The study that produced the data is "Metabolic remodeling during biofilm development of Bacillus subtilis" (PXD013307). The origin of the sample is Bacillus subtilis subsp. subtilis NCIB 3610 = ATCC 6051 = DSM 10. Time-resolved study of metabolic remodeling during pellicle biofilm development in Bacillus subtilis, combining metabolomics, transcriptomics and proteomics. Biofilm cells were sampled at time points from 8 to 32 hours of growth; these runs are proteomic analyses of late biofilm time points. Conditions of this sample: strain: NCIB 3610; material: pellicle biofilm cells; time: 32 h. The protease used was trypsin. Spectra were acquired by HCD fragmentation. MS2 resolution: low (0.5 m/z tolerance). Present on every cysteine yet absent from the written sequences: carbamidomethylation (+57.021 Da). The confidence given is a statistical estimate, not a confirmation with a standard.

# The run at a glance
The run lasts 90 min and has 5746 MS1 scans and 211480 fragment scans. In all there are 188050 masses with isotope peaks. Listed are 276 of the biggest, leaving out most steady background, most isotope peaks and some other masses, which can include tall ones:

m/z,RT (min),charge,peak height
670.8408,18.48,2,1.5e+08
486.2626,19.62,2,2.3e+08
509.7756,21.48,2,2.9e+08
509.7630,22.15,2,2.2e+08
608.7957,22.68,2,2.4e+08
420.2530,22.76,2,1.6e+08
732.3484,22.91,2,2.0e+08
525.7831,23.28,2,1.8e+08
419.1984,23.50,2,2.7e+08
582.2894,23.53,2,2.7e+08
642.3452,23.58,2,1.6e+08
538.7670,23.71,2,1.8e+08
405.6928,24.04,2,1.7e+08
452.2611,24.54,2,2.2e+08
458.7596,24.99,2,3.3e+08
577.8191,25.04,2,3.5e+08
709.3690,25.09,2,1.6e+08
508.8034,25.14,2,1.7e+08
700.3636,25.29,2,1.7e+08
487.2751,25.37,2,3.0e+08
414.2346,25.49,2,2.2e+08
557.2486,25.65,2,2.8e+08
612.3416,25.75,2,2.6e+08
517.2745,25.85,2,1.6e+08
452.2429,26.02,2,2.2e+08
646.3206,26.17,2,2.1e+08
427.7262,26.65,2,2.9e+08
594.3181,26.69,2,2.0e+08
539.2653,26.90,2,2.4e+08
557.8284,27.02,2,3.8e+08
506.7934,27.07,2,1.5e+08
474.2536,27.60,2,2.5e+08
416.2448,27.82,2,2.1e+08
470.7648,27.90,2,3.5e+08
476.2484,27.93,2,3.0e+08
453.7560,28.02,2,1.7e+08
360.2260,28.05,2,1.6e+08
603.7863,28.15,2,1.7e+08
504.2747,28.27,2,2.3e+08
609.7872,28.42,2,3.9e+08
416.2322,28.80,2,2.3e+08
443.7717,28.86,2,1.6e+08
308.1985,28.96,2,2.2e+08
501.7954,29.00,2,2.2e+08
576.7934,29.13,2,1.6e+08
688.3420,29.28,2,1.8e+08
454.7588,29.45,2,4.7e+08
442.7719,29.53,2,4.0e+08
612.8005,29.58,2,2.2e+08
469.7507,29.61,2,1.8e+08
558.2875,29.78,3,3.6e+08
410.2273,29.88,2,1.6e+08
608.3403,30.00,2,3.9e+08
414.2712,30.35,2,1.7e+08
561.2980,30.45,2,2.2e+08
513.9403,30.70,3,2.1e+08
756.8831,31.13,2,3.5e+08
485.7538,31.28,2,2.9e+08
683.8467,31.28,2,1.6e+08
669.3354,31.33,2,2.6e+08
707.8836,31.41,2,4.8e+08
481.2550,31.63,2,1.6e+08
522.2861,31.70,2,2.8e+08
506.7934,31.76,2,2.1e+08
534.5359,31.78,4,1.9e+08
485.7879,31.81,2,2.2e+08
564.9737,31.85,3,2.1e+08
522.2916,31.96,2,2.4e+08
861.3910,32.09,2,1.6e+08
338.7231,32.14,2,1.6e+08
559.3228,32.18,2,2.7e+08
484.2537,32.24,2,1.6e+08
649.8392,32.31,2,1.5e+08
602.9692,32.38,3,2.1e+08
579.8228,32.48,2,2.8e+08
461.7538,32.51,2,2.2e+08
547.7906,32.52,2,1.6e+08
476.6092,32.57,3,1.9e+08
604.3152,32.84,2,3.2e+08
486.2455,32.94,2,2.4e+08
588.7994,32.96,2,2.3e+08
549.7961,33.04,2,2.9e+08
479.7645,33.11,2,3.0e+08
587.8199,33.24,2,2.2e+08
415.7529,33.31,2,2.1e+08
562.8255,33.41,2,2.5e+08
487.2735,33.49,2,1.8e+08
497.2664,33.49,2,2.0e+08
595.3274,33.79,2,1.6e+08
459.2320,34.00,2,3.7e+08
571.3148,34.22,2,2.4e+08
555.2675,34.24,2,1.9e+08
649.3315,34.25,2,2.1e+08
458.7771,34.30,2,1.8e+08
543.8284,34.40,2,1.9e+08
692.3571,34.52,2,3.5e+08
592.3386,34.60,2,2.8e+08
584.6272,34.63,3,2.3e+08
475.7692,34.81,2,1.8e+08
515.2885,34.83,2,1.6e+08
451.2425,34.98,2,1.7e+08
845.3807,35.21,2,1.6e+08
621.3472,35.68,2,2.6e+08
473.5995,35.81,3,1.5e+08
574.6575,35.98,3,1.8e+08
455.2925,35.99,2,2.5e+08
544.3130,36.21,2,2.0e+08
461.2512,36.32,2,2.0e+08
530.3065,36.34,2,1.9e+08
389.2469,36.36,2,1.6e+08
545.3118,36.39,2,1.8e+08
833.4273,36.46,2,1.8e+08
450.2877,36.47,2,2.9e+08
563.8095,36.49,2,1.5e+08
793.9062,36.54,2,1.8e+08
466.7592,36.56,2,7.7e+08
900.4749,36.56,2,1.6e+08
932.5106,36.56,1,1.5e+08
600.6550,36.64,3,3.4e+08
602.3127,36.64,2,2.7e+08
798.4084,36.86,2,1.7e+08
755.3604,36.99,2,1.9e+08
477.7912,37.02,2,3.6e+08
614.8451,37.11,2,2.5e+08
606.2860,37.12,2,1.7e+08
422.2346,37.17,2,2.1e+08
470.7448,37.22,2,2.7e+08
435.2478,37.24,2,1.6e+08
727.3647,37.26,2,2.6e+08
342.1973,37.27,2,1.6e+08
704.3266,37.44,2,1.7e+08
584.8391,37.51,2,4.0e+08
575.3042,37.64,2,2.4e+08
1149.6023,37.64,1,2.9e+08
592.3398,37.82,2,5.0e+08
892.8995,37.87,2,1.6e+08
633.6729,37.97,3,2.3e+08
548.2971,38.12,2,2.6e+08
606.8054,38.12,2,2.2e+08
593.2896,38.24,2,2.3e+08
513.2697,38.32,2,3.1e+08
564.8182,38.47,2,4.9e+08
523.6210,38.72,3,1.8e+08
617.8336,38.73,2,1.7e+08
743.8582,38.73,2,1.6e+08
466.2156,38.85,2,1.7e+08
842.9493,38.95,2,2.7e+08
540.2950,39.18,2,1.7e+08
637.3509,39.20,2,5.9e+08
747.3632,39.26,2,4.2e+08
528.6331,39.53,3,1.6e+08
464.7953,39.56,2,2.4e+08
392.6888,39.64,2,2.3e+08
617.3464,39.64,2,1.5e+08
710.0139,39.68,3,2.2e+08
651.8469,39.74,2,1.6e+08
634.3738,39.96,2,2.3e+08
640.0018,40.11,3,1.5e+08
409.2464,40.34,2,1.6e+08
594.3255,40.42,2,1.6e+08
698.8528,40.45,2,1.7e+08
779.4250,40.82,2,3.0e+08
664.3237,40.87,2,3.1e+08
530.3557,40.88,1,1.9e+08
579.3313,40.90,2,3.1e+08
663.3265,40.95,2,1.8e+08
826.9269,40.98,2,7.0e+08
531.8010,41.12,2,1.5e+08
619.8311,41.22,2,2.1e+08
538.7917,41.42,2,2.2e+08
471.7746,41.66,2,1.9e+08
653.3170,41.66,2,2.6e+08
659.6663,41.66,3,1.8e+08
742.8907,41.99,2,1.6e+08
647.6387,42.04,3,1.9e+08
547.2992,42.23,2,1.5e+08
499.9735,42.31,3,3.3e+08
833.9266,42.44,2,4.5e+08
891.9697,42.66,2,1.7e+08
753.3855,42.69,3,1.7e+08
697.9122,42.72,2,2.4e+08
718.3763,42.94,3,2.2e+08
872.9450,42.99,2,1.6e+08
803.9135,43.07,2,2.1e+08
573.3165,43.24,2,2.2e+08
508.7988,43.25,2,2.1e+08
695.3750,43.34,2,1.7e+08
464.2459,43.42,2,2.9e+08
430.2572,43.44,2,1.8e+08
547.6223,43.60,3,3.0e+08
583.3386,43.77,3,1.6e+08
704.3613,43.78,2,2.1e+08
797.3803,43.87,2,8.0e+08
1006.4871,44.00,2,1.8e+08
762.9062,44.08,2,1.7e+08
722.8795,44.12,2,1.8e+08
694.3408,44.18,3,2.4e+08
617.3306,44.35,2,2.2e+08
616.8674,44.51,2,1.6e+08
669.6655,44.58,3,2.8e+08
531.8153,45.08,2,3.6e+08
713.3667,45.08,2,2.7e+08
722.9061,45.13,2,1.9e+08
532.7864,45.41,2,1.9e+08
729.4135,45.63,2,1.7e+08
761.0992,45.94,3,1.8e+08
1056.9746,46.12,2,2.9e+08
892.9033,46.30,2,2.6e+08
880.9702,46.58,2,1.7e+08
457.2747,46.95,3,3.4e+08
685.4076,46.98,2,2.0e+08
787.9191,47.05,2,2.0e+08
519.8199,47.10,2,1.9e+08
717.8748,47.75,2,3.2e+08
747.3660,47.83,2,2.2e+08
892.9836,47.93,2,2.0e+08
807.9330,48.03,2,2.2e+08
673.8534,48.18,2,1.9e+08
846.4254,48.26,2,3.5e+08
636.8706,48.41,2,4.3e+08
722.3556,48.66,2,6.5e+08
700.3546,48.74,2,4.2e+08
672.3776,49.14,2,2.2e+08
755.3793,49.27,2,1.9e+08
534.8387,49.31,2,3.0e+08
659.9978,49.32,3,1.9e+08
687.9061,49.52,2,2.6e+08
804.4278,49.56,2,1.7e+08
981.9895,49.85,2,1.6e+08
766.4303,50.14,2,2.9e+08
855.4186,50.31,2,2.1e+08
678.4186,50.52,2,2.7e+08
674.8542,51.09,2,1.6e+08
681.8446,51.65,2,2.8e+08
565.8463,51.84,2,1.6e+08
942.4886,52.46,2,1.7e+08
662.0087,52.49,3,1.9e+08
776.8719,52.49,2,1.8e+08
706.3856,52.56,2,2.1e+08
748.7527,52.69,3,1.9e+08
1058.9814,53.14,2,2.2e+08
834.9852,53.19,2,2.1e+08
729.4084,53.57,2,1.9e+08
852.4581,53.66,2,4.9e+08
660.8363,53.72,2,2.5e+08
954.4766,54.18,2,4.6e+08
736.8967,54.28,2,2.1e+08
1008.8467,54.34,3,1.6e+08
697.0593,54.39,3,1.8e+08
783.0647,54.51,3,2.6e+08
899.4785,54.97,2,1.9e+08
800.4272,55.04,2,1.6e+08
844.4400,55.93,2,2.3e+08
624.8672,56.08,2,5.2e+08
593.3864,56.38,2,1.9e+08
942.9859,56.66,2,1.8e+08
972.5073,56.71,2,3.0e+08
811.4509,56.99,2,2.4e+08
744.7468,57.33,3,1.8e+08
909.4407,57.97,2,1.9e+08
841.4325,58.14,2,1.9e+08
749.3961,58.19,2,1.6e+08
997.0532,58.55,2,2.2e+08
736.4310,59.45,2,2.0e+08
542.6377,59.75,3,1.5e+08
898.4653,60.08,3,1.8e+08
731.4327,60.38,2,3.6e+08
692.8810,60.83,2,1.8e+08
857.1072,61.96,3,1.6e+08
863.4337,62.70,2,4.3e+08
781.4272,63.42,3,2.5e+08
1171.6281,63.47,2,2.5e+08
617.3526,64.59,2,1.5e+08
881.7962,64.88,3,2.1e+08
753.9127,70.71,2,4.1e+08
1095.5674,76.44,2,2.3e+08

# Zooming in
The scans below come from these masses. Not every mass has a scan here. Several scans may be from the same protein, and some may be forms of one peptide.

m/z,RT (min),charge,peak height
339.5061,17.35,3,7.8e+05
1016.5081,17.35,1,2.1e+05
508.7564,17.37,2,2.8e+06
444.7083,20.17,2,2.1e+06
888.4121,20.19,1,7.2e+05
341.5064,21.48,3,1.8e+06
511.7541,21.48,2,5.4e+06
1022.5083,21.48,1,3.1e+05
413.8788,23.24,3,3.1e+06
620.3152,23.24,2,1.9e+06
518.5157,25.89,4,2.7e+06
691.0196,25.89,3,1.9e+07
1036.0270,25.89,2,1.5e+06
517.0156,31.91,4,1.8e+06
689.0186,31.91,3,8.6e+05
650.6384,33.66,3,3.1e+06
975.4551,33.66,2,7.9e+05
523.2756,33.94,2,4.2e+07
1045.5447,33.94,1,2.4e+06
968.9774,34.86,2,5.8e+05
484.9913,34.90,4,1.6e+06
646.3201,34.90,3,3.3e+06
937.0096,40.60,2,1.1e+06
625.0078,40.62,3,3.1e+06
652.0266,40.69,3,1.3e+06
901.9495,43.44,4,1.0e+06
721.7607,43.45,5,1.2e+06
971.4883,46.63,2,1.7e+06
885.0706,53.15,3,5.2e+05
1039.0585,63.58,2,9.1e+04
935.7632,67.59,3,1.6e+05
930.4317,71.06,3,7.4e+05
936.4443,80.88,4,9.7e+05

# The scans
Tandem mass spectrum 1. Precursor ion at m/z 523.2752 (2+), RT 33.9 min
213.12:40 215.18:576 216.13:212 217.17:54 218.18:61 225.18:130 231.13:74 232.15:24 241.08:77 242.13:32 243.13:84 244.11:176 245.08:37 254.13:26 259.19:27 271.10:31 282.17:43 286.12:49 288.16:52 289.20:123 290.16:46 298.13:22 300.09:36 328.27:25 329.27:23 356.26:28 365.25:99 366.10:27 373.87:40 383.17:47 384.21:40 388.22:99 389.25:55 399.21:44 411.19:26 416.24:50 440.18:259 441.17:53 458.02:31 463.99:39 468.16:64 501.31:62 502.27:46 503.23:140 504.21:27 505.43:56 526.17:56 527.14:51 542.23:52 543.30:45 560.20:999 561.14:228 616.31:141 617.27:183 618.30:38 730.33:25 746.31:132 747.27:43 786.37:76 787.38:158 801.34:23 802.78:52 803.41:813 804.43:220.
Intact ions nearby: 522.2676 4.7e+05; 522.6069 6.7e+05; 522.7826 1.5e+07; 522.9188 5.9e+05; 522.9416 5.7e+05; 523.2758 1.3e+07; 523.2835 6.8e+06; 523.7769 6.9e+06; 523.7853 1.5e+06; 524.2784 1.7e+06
Identified fragments:
| m/z | ion |
|---|---|
| 288.16 | y2 |
| 416.24 | y3 |
| 503.23 | y4 |
| 560.20 | y5 |
| 746.31 | y6 |
| 803.41 | y7 |
| 243.13 | b2 |
| 300.09 | b3 |
| 271.10 | y2-NH3 |
| 399.21 | y3-NH3 |
| 542.23 | y5-H2O |
| 786.37 | y7-NH3 |
| 225.18 | b2-H2O |
| 282.17 | b3-H2O |
| 468.16 | b4-H2O |
| 215.18 | a2 |
| 504.21 | y4 M+1 |
| 561.14 | y5 M+1 |
| 747.27 | y6 M+1 |
| 804.43 | y7 M+1 |
Peptide: EIGWGSQIR
Certainty: 95%
Also possible: none close
Protein: Peptide chain release factor 2 (prfB, P28367)

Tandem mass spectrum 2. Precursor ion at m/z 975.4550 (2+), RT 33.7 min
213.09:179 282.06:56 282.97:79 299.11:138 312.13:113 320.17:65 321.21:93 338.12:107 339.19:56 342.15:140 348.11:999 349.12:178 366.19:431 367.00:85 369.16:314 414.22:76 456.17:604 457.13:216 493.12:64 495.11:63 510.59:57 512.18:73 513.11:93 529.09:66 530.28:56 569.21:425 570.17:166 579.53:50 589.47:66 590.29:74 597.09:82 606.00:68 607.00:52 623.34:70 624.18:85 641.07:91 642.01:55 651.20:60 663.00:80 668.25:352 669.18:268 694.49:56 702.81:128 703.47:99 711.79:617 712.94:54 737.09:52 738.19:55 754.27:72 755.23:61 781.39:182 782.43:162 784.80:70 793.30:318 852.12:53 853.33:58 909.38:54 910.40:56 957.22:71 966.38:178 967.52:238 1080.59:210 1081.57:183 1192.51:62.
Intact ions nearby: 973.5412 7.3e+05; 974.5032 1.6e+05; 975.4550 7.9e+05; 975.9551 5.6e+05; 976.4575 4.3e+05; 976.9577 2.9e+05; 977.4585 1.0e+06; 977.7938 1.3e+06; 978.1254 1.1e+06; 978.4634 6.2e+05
Identified fragments:
| m/z | ion |
|---|---|
| 312.13 | y2 |
| 369.16 | y3 |
| 456.17 | y4 |
| 569.21 | y5 |
| 668.25 | y6 |
| 781.39 | y7 |
| 909.38 | y8 |
| 1080.59 | y10 |
| 663.00 | y12^2 |
| 711.79 | y13^2 |
| 793.30 | y14^2 |
| 366.19 | b3 |
| 529.09 | b4 |
| 651.20 | y6-NH3 |
| 1192.51 | y11-NH3 |
| 348.11 | b3-H2O |
| 852.12 | b7-H2O |
| 338.12 | a3 |
| 367.00 | b3 M+1 |
| 457.13 | y4 M+1 |
| 570.17 | y5 M+1 |
| 1081.57 | y10 M+1 |
Peptide: DSYYPDENGQIVLSGHR
Certainty: 99%
Also possible: none close
Protein: Sortase D (srtD, P54603)

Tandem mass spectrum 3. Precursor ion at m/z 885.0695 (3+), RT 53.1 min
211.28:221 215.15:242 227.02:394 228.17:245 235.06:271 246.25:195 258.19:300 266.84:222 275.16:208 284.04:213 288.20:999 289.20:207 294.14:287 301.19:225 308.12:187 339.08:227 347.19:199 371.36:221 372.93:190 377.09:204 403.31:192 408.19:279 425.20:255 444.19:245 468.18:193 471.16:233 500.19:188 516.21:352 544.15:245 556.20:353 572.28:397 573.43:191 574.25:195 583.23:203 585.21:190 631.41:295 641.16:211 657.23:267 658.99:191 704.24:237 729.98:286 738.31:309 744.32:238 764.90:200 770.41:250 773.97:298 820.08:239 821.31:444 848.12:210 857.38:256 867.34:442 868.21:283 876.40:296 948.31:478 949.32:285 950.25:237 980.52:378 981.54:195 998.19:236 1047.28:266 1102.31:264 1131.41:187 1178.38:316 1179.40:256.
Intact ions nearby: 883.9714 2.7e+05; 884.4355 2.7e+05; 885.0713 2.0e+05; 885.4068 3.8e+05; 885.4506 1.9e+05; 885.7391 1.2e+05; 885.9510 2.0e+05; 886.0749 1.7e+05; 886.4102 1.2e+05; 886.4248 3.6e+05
Identified fragments:
| m/z | ion |
|---|---|
| 288.20 | y2 |
| 403.31 | y3 |
| 516.21 | y4 |
| 631.41 | y5 |
| 744.32 | y6 |
| 372.93 | y6^2 |
| 1102.31 | y9 |
| 738.31 | y12^2 |
| 998.19 | y16^2 |
| 572.28 | b5 |
| 948.31 | b8 |
| 1047.28 | b9 |
| 1178.38 | b10 |
| 308.12 | b3-H2O |
| 641.16 | b6-H2O |
| 573.43 | b5 M+1 |
| 949.32 | b8 M+1 |
| 1179.40 | b10 M+1 |
Peptide: HTSFVSCEVMPEFNDEIDIDIR
Certainty: 99%
Also possible: none close
Protein: Peptide chain release factor 2 (prfB, P28367)

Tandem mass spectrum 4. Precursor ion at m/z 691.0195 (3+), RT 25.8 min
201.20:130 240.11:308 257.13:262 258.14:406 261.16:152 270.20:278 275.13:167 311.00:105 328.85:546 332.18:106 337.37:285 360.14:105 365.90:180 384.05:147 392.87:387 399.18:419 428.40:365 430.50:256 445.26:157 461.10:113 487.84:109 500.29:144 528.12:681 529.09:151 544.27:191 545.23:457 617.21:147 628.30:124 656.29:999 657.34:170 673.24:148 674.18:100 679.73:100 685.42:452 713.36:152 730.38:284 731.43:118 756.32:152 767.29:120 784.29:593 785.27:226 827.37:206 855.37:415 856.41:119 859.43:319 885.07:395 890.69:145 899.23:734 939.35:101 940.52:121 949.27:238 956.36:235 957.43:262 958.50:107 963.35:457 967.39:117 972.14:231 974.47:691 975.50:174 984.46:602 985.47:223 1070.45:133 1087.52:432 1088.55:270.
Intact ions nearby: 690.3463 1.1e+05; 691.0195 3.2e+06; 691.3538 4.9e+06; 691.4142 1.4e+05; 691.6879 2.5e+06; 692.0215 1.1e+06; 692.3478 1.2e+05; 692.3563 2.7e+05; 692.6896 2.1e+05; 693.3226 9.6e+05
Identified fragments:
| m/z | ion |
|---|---|
| 275.13 | y2 |
| 461.10 | y4 |
| 617.21 | y5 |
| 730.38 | y6 |
| 365.90 | y6^2 |
| 859.43 | y7 |
| 974.47 | y8 |
| 487.84 | y8^2 |
| 1087.52 | y9 |
| 544.27 | y9^2 |
| 270.20 | b2 |
| 399.18 | b3 |
| 528.12 | b4 |
| 656.29 | b5 |
| 328.85 | b5^2 |
| 784.29 | b6 |
| 392.87 | b6^2 |
| 855.37 | b7 |
| 428.40 | b7^2 |
| 984.46 | b8 |
| 899.23 | b15^2 |
| 963.35 | b16^2 |
| 257.13 | y2-H2O |
| 258.14 | y2-NH3 |
| 713.36 | y6-NH3 |
| 767.29 | b6-NH3 |
| 500.29 | a4 |
| 628.30 | a5 |
| 756.32 | a6 |
| 827.37 | a7 |
| 529.09 | b4 M+1 |
| 657.34 | b5 M+1 |
| 731.43 | y6 M+1 |
| 785.27 | b6 M+1 |
| 856.41 | b7 M+1 |
| 975.50 | y8 M+1 |
| 985.47 | b8 M+1 |
| 1088.55 | y9 M+1 |
Peptide: RIEEQQAELDEIRGEQK
Certainty: 99%
Also possible: none close
Protein: Peptide chain release factor 2 (prfB, P28367)

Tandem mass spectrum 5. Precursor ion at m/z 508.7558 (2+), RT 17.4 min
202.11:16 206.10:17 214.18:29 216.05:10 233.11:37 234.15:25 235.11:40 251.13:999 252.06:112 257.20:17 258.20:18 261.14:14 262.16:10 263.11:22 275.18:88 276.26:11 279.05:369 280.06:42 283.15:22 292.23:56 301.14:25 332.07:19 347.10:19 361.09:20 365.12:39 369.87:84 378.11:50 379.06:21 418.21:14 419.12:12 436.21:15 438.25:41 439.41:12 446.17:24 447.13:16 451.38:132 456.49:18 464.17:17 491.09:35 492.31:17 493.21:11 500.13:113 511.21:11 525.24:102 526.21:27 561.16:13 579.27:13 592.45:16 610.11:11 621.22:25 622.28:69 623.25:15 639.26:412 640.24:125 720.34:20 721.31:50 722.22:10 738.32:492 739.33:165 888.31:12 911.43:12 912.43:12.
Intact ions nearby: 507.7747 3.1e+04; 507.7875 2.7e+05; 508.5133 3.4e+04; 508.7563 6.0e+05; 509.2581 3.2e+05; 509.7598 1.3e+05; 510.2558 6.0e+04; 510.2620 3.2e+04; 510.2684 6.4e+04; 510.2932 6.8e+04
Identified fragments:
| m/z | ion |
|---|---|
| 275.18 | y2 |
| 438.25 | y3 |
| 525.24 | y4 |
| 263.11 | y4^2 |
| 639.26 | y5 |
| 738.32 | y6 |
| 369.87 | y6^2 |
| 451.38 | y7^2 |
| 279.05 | b2 |
| 378.11 | b3 |
| 621.22 | y5-H2O |
| 622.28 | y5-NH3 |
| 720.34 | y6-H2O |
| 721.31 | y6-NH3 |
| 251.13 | a2 |
| 439.41 | y3 M+1 |
| 526.21 | y4 M+1 |
| 623.25 | y5-NH3 M+1 |
| 640.24 | y5 M+1 |
| 722.22 | y6-NH3 M+1 |
| 739.33 | y6 M+1 |
Peptide: DYVNSYKK
Certainty: 99%
Also possible: none close
Protein: Peptide chain release factor 2 (prfB, P28367)

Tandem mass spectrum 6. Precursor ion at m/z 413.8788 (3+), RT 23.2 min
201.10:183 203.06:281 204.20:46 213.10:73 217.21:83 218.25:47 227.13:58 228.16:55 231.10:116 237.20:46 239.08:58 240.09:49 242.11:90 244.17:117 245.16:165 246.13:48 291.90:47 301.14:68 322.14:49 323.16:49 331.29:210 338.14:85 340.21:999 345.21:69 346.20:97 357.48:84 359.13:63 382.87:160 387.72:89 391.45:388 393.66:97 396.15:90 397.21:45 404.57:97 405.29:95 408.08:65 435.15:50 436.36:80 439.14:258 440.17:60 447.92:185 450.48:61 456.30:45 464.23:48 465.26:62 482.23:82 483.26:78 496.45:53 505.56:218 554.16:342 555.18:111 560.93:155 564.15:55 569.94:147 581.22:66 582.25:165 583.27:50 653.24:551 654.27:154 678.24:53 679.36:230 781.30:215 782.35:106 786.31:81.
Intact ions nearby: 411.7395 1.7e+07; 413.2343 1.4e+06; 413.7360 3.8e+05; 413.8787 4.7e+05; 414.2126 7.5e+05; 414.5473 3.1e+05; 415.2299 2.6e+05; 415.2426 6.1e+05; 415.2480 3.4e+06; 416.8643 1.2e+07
Identified fragments:
| m/z | ion |
|---|---|
| 338.14 | y2 |
| 439.14 | y3 |
| 554.16 | y4 |
| 653.24 | y5 |
| 781.30 | y6 |
| 391.45 | y6^2 |
| 447.92 | y7^2 |
| 569.94 | y9^2 |
| 231.10 | b2 |
| 346.20 | b3 |
| 213.10 | b2-H2O |
| 203.06 | a2 |
| 440.17 | y3 M+1 |
| 555.18 | y4 M+1 |
| 654.27 | y5 M+1 |
| 782.35 | y6 M+1 |
Peptide: TEDIKVDTYR
Certainty: 99%
Also possible: none close
Protein: Peptide chain release factor 2 (prfB, P28367)

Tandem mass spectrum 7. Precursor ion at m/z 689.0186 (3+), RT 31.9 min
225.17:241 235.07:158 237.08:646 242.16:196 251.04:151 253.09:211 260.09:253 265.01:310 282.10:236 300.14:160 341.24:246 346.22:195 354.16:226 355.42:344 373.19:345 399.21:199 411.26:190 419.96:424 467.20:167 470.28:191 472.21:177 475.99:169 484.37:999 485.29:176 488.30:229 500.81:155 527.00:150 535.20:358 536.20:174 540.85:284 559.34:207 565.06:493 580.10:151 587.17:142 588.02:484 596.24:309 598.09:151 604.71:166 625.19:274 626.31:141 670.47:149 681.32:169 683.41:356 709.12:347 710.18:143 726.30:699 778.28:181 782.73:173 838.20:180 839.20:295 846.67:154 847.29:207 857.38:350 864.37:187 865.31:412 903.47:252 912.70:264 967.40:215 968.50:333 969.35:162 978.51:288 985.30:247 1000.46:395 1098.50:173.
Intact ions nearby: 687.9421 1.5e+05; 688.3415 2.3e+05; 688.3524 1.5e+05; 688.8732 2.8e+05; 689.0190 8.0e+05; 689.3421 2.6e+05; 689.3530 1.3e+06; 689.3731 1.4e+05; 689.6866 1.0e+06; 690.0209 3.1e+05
Identified fragments:
| m/z | ion |
|---|---|
| 260.09 | y2 |
| 373.19 | y3 |
| 488.30 | y4 |
| 625.19 | y5 |
| 726.30 | y6 |
| 857.38 | y7 |
| 985.30 | y8 |
| 1098.50 | y9 |
| 709.12 | b6 |
| 967.40 | b8 |
| 484.37 | b8^2 |
| 604.71 | b10^2 |
| 565.06 | b14^3 |
| 467.20 | b4-H2O |
| 242.16 | b2 or y2-H2O |
| 540.85 | b9^2 or y9-H2O^2 |
| 670.47 | b11^2 or y11-NH3^2 |
| 903.47 | b15^2 or y15-H2O^2 |
| 626.31 | y5 M+1 |
| 710.18 | b6 M+1 |
Peptide: KLNESHEELQMTHDLLK
Certainty: 99%
Also possible: none close
Protein: Peptide chain release factor 2 (prfB, P28367)

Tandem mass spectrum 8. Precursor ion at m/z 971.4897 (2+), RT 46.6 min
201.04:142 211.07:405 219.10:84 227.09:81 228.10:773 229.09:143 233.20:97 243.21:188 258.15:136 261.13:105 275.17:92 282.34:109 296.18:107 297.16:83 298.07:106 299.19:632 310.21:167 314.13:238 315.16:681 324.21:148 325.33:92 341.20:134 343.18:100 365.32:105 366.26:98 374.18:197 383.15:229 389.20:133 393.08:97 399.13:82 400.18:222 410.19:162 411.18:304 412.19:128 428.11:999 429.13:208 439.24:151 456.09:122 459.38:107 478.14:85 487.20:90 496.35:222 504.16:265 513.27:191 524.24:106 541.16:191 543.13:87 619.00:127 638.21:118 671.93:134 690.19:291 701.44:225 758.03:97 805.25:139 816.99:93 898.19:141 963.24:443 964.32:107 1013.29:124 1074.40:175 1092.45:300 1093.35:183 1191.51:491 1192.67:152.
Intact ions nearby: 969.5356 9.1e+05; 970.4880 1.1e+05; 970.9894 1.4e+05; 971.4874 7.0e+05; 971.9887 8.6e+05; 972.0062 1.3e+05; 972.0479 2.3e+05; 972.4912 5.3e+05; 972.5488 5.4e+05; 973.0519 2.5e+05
Identified fragments:
| m/z | ion |
|---|---|
| 389.20 | y3 |
| 504.16 | y4 |
| 690.19 | y6 |
| 805.25 | y7 |
| 963.24 | y9 |
| 1092.45 | y10 |
| 1191.51 | y11 |
| 701.44 | y13^2 |
| 758.03 | y14^2 |
| 228.10 | b2 |
| 299.19 | b3 |
| 428.11 | b4 |
| 541.16 | b5 |
| 638.21 | b6 |
| 487.20 | y4-NH3 |
| 1074.40 | y10-H2O |
| 211.07 | b2-NH3 |
| 410.19 | b4-H2O |
| 411.18 | b4-NH3 |
| 524.24 | b5-NH3 |
| 400.18 | a4 |
| 513.27 | a5 |
| 429.13 | b4 M+1 |
| 964.32 | y9 M+1 |
| 1093.35 | y10 M+1 |
| 1192.67 | y11 M+1 |
Peptide: INAELPIVEGTDADDLEK
Certainty: 99%
Also possible: none close
Protein: Sortase D (srtD, P54603)

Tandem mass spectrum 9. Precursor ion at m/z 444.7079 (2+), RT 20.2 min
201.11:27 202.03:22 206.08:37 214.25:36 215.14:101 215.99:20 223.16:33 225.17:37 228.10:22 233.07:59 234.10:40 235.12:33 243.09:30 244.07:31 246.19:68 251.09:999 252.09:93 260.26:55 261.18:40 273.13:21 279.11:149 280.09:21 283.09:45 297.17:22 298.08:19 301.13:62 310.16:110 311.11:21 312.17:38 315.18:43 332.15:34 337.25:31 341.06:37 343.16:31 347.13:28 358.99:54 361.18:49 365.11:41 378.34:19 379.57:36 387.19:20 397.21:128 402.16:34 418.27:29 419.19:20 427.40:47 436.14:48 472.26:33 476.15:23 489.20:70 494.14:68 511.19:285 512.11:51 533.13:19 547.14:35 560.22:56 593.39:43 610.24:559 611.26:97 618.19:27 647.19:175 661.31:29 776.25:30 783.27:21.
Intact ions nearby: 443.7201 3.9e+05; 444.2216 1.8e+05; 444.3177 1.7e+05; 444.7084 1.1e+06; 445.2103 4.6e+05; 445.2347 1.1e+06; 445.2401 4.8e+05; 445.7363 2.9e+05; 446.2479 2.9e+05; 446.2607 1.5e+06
Relative to scan 5, the neutral mass is about 128.10 Da lighter. The peaks in common include scan 5's b2. Moved by the same mass: scan 5's y3 to 310.16 (y2 here), y4 to 397.21 (y3 here), y5 to 511.19 (y4 here), y6 to 610.24 (y5 here).
Identified fragments:
| m/z | ion |
|---|---|
| 310.16 | y2 |
| 397.21 | y3 |
| 511.19 | y4 |
| 610.24 | y5 |
| 279.11 | b2 |
| 251.09 | a2 |
| 512.11 | y4 M+1 |
| 611.26 | y5 M+1 |
Peptide: DYVNSYK
Certainty: 98%
Also possible: none close
Protein: Peptide chain release factor 2 (prfB, P28367)

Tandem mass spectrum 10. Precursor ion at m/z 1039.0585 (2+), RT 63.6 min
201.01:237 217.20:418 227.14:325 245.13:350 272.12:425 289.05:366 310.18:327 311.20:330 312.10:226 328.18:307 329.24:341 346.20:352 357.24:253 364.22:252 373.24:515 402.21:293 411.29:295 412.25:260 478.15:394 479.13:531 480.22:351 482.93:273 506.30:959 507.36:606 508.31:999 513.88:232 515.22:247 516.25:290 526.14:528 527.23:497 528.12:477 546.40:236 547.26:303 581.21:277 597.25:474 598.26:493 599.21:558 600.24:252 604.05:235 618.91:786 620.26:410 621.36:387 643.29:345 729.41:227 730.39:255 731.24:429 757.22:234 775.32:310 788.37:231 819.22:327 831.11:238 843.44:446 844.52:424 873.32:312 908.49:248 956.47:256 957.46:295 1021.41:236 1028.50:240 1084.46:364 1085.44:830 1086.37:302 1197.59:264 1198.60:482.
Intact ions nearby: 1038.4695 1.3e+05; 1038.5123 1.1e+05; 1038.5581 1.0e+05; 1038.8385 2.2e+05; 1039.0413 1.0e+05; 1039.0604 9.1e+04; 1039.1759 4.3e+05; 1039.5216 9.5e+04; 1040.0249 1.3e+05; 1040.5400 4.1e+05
Identified fragments:
| m/z | ion |
|---|---|
| 289.05 | y2 |
| 402.21 | y3 |
| 515.22 | y4 |
| 643.29 | y5 |
| 843.44 | y7 |
| 956.47 | y8 |
| 1084.46 | y10 |
| 1197.59 | y11 |
| 599.21 | y11^2 |
| 245.13 | b2 |
| 346.20 | b3 |
| 227.14 | b2-H2O |
| 328.18 | b3-H2O |
| 217.20 | a2 |
Peptide: IMTFDGGGTLGALSLQLLNR
Certainty: 99%
Also possible: none close
Protein: Putative sporulation hydrolase CotR (cotR, O06996)

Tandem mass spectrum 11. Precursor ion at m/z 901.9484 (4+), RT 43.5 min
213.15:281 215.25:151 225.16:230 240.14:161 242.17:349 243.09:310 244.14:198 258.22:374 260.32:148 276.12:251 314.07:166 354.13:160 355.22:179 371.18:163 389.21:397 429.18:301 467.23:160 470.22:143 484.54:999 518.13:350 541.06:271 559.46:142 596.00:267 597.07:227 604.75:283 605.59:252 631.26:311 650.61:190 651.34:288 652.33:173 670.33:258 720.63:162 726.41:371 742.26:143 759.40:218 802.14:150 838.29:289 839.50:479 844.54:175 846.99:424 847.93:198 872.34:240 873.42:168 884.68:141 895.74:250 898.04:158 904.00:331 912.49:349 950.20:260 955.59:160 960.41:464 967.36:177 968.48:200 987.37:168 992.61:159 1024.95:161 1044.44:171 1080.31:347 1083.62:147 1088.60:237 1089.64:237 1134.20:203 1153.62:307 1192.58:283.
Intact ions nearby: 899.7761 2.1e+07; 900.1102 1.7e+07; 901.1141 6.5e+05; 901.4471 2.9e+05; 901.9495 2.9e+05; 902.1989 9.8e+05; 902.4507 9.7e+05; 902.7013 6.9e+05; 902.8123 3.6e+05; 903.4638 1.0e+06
Compared with scan 7, the neutral mass is about 1539.73 Da heavier. Recurring here: that scan's b8, b8^2 and b10^2.
Identified fragments:
| m/z | ion |
|---|---|
| 276.12 | y2 |
| 389.21 | y3 |
| 518.13 | y4 |
| 631.26 | y5 |
| 759.40 | y6 |
| 872.34 | y7 |
| 987.37 | y8 |
| 242.17 | b2 |
| 355.22 | b6^2 |
| 838.29 | b7 |
| 967.36 | b8 |
| 484.54 | b8^2 |
| 1080.31 | b9 |
| 604.75 | b10^2 |
| 670.33 | b11^2 |
| 846.99 | b14^2 |
| 960.41 | b16^2 |
| 371.18 | y3-H2O |
| 742.26 | y6-NH3 |
| 225.16 | b2-NH3 |
| 467.23 | b4-H2O |
| 1192.58 | b20-H2O^2 |
| 1088.60 | y9 or b18^2 |
| 873.42 | y7 M+1 |
Peptide: KLNESHEELQMTHDLLKEEPDTDLQLELEK
Certainty: 99%
Also possible: none close
Protein: Peptide chain release factor 2 (prfB, P28367)

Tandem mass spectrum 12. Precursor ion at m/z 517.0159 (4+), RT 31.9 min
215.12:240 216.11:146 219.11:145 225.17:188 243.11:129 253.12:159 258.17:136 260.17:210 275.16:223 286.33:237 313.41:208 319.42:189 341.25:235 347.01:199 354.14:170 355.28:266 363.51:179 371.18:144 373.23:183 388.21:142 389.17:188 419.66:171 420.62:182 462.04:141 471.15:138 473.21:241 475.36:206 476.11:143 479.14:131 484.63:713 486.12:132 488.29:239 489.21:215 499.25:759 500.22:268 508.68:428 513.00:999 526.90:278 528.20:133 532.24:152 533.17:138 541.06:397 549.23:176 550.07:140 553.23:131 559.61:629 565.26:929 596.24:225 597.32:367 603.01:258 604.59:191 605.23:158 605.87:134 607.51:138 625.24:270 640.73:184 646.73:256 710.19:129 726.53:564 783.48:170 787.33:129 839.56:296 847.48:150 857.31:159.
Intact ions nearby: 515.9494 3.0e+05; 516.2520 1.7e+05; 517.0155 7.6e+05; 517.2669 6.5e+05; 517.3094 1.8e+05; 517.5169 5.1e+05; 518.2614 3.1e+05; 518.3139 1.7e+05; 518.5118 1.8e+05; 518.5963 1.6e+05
The same neutral mass as scan 7, in a different charge state and at about the same time. The peaks in common include scan 7's b8^2, b14^3, y2, y3, y4, y5, y6 and y7.
Identified fragments:
| m/z | ion |
|---|---|
| 260.17 | y2 |
| 373.23 | y3 |
| 488.29 | y4 |
| 625.24 | y5 |
| 726.53 | y6 |
| 857.31 | y7 |
| 484.63 | b8^2 |
| 541.06 | b9^2 |
| 565.26 | b14^3 |
| 225.17 | b2-NH3 |
| 243.11 | b4^2 or y2-NH3 |
Peptide: KLNESHEELQMTHDLLK
Certainty: 99%
Also possible: none close
Protein: Peptide chain release factor 2 (prfB, P28367)

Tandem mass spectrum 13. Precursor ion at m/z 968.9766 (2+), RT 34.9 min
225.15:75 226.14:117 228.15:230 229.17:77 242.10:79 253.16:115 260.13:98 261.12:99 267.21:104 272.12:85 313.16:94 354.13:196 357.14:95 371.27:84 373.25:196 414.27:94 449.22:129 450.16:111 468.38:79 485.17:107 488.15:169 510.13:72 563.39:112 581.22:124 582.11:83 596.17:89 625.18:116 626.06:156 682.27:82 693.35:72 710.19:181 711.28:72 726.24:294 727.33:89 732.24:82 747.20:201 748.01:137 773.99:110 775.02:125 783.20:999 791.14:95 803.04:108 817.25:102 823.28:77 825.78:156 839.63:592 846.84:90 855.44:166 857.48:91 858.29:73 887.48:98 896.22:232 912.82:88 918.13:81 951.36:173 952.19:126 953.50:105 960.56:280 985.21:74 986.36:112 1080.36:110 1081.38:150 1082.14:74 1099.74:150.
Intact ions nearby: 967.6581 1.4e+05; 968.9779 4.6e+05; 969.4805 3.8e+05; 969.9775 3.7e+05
Relative to scan 7, this peptide measures about 128.10 Da lighter. Recurring here: scan 7's y2, y3, y4, y5, y6, y7 and y8. Moved by the same mass: that scan's b6 to 581.22 (b5 here).
Identified fragments:
| m/z | ion |
|---|---|
| 260.13 | y2 |
| 373.25 | y3 |
| 488.15 | y4 |
| 625.18 | y5 |
| 726.24 | y6 |
| 857.48 | y7 |
| 985.21 | y8 |
| 855.44 | y14^2 |
| 228.15 | b2 |
| 357.14 | b3 |
| 581.22 | b5 |
| 710.19 | b6 |
| 1080.36 | b9 |
| 783.20 | b13^2 |
| 242.10 | y2-H2O |
| 693.35 | b6-NH3 |
| 682.27 | a6 |
| 839.63 | b14^2 or b7 |
| 711.28 | b6 M+1 |
| 727.33 | y6 M+1 |
Peptide: LNESHEELQMTHDLLK
Certainty: 99%
Also possible: none close
Protein: Peptide chain release factor 2 (prfB, P28367)

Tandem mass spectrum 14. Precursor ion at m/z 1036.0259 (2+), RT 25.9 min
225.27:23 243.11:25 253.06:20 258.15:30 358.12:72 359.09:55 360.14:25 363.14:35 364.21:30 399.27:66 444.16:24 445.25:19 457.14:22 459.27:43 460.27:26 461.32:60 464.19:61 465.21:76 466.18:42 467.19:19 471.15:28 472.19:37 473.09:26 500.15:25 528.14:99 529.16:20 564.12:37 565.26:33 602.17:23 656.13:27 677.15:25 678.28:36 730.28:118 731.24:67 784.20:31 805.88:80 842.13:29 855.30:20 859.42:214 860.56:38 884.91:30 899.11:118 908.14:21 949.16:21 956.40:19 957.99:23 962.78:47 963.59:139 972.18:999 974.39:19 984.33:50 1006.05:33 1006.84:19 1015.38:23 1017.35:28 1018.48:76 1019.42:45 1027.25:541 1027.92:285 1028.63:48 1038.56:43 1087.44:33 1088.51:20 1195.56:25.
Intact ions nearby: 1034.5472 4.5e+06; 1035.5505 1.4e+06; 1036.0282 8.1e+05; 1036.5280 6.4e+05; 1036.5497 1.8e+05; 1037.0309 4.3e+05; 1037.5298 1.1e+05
The same neutral mass as scan 4, in a different charge state and at about the same time. The peaks in common include scan 4's b7, b8, b15^2, y4, y6, y7, y8 and y9.
Identified fragments:
| m/z | ion |
|---|---|
| 461.32 | y4 |
| 730.28 | y6 |
| 859.42 | y7 |
| 974.39 | y8 |
| 1087.44 | y9 |
| 399.27 | b3 |
| 528.14 | b4 |
| 656.13 | b5 |
| 784.20 | b6 |
| 855.30 | b7 |
| 984.33 | b8 |
| 899.11 | b15^2 |
| 258.15 | y2-NH3 |
| 444.16 | y4-NH3 |
| 253.06 | b2-NH3 |
| 1195.56 | b10-NH3 |
| 500.15 | a4 |
| 1027.25 | parent-H2O^2 |
| 1027.92 | parent-NH3^2 |
| 529.16 | b4 M+1 |
| 731.24 | y6 M+1 |
| 860.56 | y7 M+1 |
| 1088.51 | y9 M+1 |
Peptide: RIEEQQAELDEIRGEQK
Certainty: 99%
Also possible: none close
Protein: Peptide chain release factor 2 (prfB, P28367)

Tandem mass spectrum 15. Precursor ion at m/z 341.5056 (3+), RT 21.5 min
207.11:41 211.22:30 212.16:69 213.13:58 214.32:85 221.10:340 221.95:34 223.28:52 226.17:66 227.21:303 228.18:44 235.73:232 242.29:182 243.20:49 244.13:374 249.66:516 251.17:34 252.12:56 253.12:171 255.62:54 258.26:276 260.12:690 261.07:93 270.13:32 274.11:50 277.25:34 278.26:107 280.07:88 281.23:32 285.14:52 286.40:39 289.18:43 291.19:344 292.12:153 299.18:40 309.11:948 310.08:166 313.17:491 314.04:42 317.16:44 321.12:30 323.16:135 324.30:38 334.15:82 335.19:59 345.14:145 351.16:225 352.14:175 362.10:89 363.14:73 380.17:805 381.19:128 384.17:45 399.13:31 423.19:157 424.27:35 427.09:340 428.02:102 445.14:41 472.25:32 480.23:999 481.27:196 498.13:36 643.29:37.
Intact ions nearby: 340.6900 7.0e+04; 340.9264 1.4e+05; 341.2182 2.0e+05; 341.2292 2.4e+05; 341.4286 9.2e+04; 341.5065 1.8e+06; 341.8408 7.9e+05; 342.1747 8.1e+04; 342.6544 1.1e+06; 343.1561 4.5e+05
Identified fragments:
| m/z | ion |
|---|---|
| 260.12 | y2 |
| 423.19 | y3 |
| 480.23 | y4 |
| 643.29 | y5 |
| 309.11 | b3 |
| 380.17 | b4 |
| 362.10 | b4-H2O |
| 381.19 | b4 M+1 |
| 424.27 | y3 M+1 |
| 481.27 | y4 M+1 |
Peptide: GHNAYGYLK
Certainty: 85%
Also possible: none close
Protein: Peptide chain release factor 2 (prfB, P28367)

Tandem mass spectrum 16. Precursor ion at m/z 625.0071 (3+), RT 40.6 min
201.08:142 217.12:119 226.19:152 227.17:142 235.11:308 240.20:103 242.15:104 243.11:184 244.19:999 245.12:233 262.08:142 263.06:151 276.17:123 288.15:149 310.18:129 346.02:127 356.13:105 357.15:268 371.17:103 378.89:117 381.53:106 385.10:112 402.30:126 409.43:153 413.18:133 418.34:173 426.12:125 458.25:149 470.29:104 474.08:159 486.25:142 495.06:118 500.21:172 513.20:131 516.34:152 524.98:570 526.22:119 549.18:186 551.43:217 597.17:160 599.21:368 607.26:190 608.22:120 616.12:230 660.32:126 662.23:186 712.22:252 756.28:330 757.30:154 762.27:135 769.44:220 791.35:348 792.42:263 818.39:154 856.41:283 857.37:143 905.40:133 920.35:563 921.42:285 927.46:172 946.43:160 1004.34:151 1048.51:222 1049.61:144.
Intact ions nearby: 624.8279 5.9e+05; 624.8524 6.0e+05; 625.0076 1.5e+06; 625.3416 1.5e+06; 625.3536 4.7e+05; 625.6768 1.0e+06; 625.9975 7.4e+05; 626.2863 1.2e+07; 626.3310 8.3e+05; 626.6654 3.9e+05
Identified fragments:
| m/z | ion |
|---|---|
| 244.19 | y2 |
| 357.15 | y3 |
| 486.25 | y4 |
| 599.21 | y5 |
| 769.44 | y7 |
| 856.41 | y8 |
| 927.46 | y9 |
| 607.26 | y12^2 |
| 660.32 | b6 |
| 818.39 | b8 |
| 946.43 | b9 |
| 513.20 | b5-H2O |
| 857.37 | y8 M+1 |
Peptide: ASFKPETGQASGILEIPK
Certainty: 99%
Also possible: none close
Protein: Sortase D (srtD, P54603)

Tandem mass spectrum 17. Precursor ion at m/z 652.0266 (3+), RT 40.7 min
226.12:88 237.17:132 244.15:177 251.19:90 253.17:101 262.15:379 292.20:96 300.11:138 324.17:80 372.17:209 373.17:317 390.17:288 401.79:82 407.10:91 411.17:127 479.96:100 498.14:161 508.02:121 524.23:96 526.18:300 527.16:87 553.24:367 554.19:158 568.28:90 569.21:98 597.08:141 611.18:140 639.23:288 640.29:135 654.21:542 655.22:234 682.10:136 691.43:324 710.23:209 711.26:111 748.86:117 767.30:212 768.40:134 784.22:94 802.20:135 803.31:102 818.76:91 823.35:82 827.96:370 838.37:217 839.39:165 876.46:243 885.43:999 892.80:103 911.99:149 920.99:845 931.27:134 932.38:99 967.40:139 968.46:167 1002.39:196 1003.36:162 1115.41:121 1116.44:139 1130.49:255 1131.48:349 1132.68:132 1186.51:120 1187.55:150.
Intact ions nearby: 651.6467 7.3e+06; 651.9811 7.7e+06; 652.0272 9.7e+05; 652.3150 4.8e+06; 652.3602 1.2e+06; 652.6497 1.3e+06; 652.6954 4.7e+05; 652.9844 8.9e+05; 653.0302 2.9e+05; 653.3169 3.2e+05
Identified fragments: none
Peptide: not identified

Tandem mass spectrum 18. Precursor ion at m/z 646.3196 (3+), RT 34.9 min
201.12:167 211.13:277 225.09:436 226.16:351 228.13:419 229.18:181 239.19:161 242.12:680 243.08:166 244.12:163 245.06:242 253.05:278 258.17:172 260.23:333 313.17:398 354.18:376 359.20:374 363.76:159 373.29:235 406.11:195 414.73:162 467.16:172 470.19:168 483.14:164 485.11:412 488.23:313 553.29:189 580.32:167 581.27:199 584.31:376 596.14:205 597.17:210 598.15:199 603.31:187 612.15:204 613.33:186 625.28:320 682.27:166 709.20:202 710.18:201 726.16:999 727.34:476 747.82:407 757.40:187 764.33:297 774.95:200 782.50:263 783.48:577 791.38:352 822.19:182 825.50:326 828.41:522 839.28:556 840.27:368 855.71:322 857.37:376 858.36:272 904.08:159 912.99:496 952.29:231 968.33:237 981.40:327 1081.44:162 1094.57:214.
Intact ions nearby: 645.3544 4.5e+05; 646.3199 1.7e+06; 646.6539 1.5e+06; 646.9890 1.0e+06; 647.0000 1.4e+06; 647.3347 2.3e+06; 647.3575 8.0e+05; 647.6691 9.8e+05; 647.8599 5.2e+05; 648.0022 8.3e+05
Same neutral mass as scan 13, at another charge and at about the same time. Recurring here: scan 13's b2, b5, y2, y3, y4, y5, y7 and y14^2.
Identified fragments:
| m/z | ion |
|---|---|
| 260.23 | y2 |
| 373.29 | y3 |
| 488.23 | y4 |
| 625.28 | y5 |
| 313.17 | y5^2 |
| 363.76 | y6^2 |
| 857.37 | y7 |
| 747.82 | y12^2 |
| 791.38 | y13^2 |
| 855.71 | y14^2 |
| 228.13 | b2 |
| 581.27 | b5 |
| 952.29 | b8 |
| 242.12 | y2-H2O |
| 470.19 | y4-H2O |
| 211.13 | b2-NH3 |
| 597.17 | b10-H2O^2 |
| 682.27 | a6 |
| 839.28 | b7 or b14^2 |
Peptide: LNESHEELQMTHDLLK
Certainty: 99%
Also possible: none close
Protein: Peptide chain release factor 2 (prfB, P28367)

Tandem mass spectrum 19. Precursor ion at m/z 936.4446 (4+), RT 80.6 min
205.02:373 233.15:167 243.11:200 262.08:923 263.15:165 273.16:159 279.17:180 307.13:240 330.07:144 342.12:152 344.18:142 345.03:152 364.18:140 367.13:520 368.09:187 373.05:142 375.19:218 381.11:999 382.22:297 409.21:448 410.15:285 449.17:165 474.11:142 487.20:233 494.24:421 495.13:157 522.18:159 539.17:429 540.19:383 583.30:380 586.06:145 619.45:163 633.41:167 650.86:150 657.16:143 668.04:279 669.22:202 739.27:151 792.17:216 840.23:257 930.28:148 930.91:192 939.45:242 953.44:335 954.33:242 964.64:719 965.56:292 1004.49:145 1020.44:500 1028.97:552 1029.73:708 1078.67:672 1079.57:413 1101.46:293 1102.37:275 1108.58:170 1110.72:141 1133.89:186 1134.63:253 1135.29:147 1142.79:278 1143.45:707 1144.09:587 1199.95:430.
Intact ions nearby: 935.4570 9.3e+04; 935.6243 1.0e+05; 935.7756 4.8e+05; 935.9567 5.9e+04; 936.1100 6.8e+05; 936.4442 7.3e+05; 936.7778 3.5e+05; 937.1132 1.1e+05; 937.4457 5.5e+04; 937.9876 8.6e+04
Identified fragments: none
Peptide: no confident match

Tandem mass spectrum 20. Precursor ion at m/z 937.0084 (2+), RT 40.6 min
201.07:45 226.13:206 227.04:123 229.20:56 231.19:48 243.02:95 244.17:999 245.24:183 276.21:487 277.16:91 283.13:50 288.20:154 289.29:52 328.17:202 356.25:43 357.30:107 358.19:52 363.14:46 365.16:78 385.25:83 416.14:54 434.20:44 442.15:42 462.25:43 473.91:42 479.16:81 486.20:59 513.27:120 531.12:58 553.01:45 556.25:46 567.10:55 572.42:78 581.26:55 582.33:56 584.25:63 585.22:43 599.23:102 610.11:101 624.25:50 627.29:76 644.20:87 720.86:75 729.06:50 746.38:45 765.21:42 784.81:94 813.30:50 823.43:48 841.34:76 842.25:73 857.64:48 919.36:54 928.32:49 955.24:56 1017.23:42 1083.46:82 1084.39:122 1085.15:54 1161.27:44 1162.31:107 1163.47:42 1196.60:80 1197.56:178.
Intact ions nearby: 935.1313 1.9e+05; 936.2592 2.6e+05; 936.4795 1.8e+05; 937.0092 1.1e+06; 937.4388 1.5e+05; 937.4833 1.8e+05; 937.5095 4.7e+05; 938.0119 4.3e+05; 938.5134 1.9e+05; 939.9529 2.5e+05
Same neutral mass as scan 16, at another charge and at about the same time. Shared peaks include that scan's y2, y3, y4 and y5.
Identified fragments:
| m/z | ion |
|---|---|
| 244.17 | y2 |
| 357.30 | y3 |
| 486.20 | y4 |
| 599.23 | y5 |
| 784.81 | y15^2 |
| 434.20 | b4 |
| 531.12 | b5 |
| 226.13 | y2-H2O |
| 582.33 | y5-NH3 |
| 1196.60 | y12-NH3 |
| 288.20 | b3-H2O |
| 416.14 | b4-H2O |
| 513.27 | b5-H2O |
Peptide: ASFKPETGQASGILEIPK
Certainty: 99%
Also possible: none close
Protein: Sortase D (srtD, P54603)

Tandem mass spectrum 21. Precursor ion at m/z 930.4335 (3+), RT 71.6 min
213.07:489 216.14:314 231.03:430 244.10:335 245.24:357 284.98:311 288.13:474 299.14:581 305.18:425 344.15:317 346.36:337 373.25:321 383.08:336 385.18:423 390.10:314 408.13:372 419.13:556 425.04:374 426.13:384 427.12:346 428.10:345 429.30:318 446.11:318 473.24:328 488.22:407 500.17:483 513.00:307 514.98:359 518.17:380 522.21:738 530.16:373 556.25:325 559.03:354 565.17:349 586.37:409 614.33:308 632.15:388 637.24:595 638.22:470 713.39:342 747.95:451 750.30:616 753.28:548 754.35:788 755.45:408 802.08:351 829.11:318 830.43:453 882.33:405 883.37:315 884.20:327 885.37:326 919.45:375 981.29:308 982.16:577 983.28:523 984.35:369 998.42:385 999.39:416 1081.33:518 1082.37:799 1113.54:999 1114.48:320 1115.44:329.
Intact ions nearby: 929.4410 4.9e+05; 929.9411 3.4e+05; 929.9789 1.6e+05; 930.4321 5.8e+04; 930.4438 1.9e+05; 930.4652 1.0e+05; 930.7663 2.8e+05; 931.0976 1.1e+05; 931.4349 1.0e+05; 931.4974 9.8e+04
Identified fragments:
| m/z | ion |
|---|---|
| 288.13 | y2 |
| 522.21 | y4 |
| 637.24 | y5 |
| 750.30 | y6 |
| 998.42 | y8 |
| 1113.54 | y9 |
| 446.11 | b4 |
| 1114.48 | y9 M+1 |
Peptide: TNTEMGNVQAVMDGDIDTFIDAYLR
Certainty: 90%
Also possible: none close
Protein: Peptide chain release factor 2 (prfB, P28367)

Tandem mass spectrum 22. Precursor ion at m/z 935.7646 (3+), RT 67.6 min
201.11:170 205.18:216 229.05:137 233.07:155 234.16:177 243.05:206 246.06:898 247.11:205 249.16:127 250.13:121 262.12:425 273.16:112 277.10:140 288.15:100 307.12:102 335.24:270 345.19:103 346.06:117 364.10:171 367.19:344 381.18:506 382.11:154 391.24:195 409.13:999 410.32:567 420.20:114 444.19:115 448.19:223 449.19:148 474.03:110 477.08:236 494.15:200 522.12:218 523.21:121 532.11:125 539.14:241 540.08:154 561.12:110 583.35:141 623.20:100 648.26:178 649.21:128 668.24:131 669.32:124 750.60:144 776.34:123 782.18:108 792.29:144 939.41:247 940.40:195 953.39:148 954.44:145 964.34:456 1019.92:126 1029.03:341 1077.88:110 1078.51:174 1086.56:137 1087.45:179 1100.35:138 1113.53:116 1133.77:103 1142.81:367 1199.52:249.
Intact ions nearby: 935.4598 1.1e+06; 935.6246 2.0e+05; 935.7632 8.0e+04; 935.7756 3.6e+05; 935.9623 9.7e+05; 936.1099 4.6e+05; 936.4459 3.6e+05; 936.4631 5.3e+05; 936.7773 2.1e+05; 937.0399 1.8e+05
Relative to scan 21, the neutral mass is about 15.99 Da heavier. The peaks in common include that scan's y2, y4, y6 and y9.
Identified fragments:
| m/z | ion |
|---|---|
| 288.15 | y2 |
| 522.12 | y4 |
| 262.12 | y4^2 |
| 750.60 | y6 |
| 1113.53 | y9 |
| 1078.51 | y19^2 |
| 1142.81 | b21^2 |
Peptide: TNTEM[Oxidation]GNVQAVMDGDIDTFIDAYLR
Certainty: 70%
Also possible: TNTEMGNVQAVM[Oxidation]DGDIDTFIDAYLR (confidence 20%)
Protein: Peptide chain release factor 2 (prfB, P28367)

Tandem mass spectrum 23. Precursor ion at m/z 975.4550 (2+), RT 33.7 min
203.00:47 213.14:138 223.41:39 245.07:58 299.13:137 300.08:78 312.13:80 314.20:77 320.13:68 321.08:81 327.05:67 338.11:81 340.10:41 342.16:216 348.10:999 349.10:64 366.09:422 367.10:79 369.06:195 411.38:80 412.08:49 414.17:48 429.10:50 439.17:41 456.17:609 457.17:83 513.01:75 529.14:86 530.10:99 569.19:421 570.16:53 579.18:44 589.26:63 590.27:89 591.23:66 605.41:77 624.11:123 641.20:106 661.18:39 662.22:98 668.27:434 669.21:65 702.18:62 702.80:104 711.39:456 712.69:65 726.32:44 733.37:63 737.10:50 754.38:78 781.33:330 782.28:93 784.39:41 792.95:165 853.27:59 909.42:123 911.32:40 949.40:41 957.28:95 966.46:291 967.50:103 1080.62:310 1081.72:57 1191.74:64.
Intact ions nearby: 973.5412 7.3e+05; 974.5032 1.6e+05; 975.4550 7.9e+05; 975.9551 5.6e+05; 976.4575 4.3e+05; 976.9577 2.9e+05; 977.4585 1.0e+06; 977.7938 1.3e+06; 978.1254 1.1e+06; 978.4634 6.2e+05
The same precursor as scan 2 and at about the same time. Shared peaks include that scan's y4, y5, y6, y7, y8, y10, y13^2 and y14^2.
Identified fragments:
| m/z | ion |
|---|---|
| 312.13 | y2 |
| 369.06 | y3 |
| 456.17 | y4 |
| 569.19 | y5 |
| 668.27 | y6 |
| 781.33 | y7 |
| 909.42 | y8 |
| 966.46 | y9 |
| 1080.62 | y10 |
| 605.41 | y11^2 |
| 711.39 | y13^2 |
| 792.95 | y14^2 |
| 203.00 | b2 |
| 366.09 | b3 |
| 529.14 | b4 |
| 439.17 | y4-NH3 |
| 949.40 | y9-NH3 |
| 348.10 | b3-H2O |
| 338.11 | a3 |
| 367.10 | b3 M+1 |
| 457.17 | y4 M+1 |
| 570.16 | y5 M+1 |
| 669.21 | y6 M+1 |
| 782.28 | y7 M+1 |
| 967.50 | y9 M+1 |
| 1081.72 | y10 M+1 |
Peptide: DSYYPDENGQIVLSGHR
Certainty: 99%
Also possible: none close
Protein: Sortase D (srtD, P54603)

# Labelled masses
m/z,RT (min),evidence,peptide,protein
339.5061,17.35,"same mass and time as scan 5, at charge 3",DYVNSYKK,prfB
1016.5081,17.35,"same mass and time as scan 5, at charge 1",DYVNSYKK,prfB
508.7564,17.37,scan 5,DYVNSYKK,prfB
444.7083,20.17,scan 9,DYVNSYK,prfB
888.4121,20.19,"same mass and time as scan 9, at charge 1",DYVNSYK,prfB
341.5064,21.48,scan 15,GHNAYGYLK,prfB
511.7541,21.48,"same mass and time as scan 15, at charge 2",GHNAYGYLK,prfB
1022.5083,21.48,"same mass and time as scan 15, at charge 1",GHNAYGYLK,prfB
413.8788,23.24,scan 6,TEDIKVDTYR,prfB
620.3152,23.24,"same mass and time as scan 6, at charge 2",TEDIKVDTYR,prfB
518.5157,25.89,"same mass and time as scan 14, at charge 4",RIEEQQAELDEIRGEQK,prfB
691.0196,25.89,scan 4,RIEEQQAELDEIRGEQK,prfB
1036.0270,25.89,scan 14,RIEEQQAELDEIRGEQK,prfB
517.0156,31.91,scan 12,KLNESHEELQMTHDLLK,prfB
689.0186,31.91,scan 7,KLNESHEELQMTHDLLK,prfB
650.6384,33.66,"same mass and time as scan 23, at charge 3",DSYYPDENGQIVLSGHR,srtD
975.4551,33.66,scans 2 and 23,DSYYPDENGQIVLSGHR,srtD
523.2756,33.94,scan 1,EIGWGSQIR,prfB
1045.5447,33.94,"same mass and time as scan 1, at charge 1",EIGWGSQIR,prfB
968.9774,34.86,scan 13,LNESHEELQMTHDLLK,prfB
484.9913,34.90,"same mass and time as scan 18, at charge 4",LNESHEELQMTHDLLK,prfB
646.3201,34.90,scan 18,LNESHEELQMTHDLLK,prfB
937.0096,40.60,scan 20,ASFKPETGQASGILEIPK,srtD
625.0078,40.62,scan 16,ASFKPETGQASGILEIPK,srtD
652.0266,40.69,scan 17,no label,-
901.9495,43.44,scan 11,KLNESHEELQMTHDLLKEEPDTDLQLELEK,prfB
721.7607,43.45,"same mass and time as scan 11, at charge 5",KLNESHEELQMTHDLLKEEPDTDLQLELEK,prfB
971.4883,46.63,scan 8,INAELPIVEGTDADDLEK,srtD
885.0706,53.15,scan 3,HTSFVSCEVMPEFNDEIDIDIR,prfB
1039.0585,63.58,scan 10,IMTFDGGGTLGALSLQLLNR,cotR
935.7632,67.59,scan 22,TNTEM[Oxidation]GNVQAVMDGDIDTFIDAYLR (site uncertain),prfB
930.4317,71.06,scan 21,TNTEMGNVQAVMDGDIDTFIDAYLR,prfB
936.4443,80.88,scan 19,no label,-

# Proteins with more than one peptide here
- Scans 1, 3, 4, 5, 6, 7, 9, 11, 12, 13, 14, 15, 18, 21 and 22: 11 peptides of Peptide chain release factor 2 (prfB, P28367). These scans cover residues 64-100, 184-192, 213-244, 298-323 and 338-362 of its 366 residues.
- Scans 2, 8, 16, 20 and 23: 3 peptides of Sortase D (srtD, P54603). These scans cover residues 62-97 and 104-120 of its 198 residues.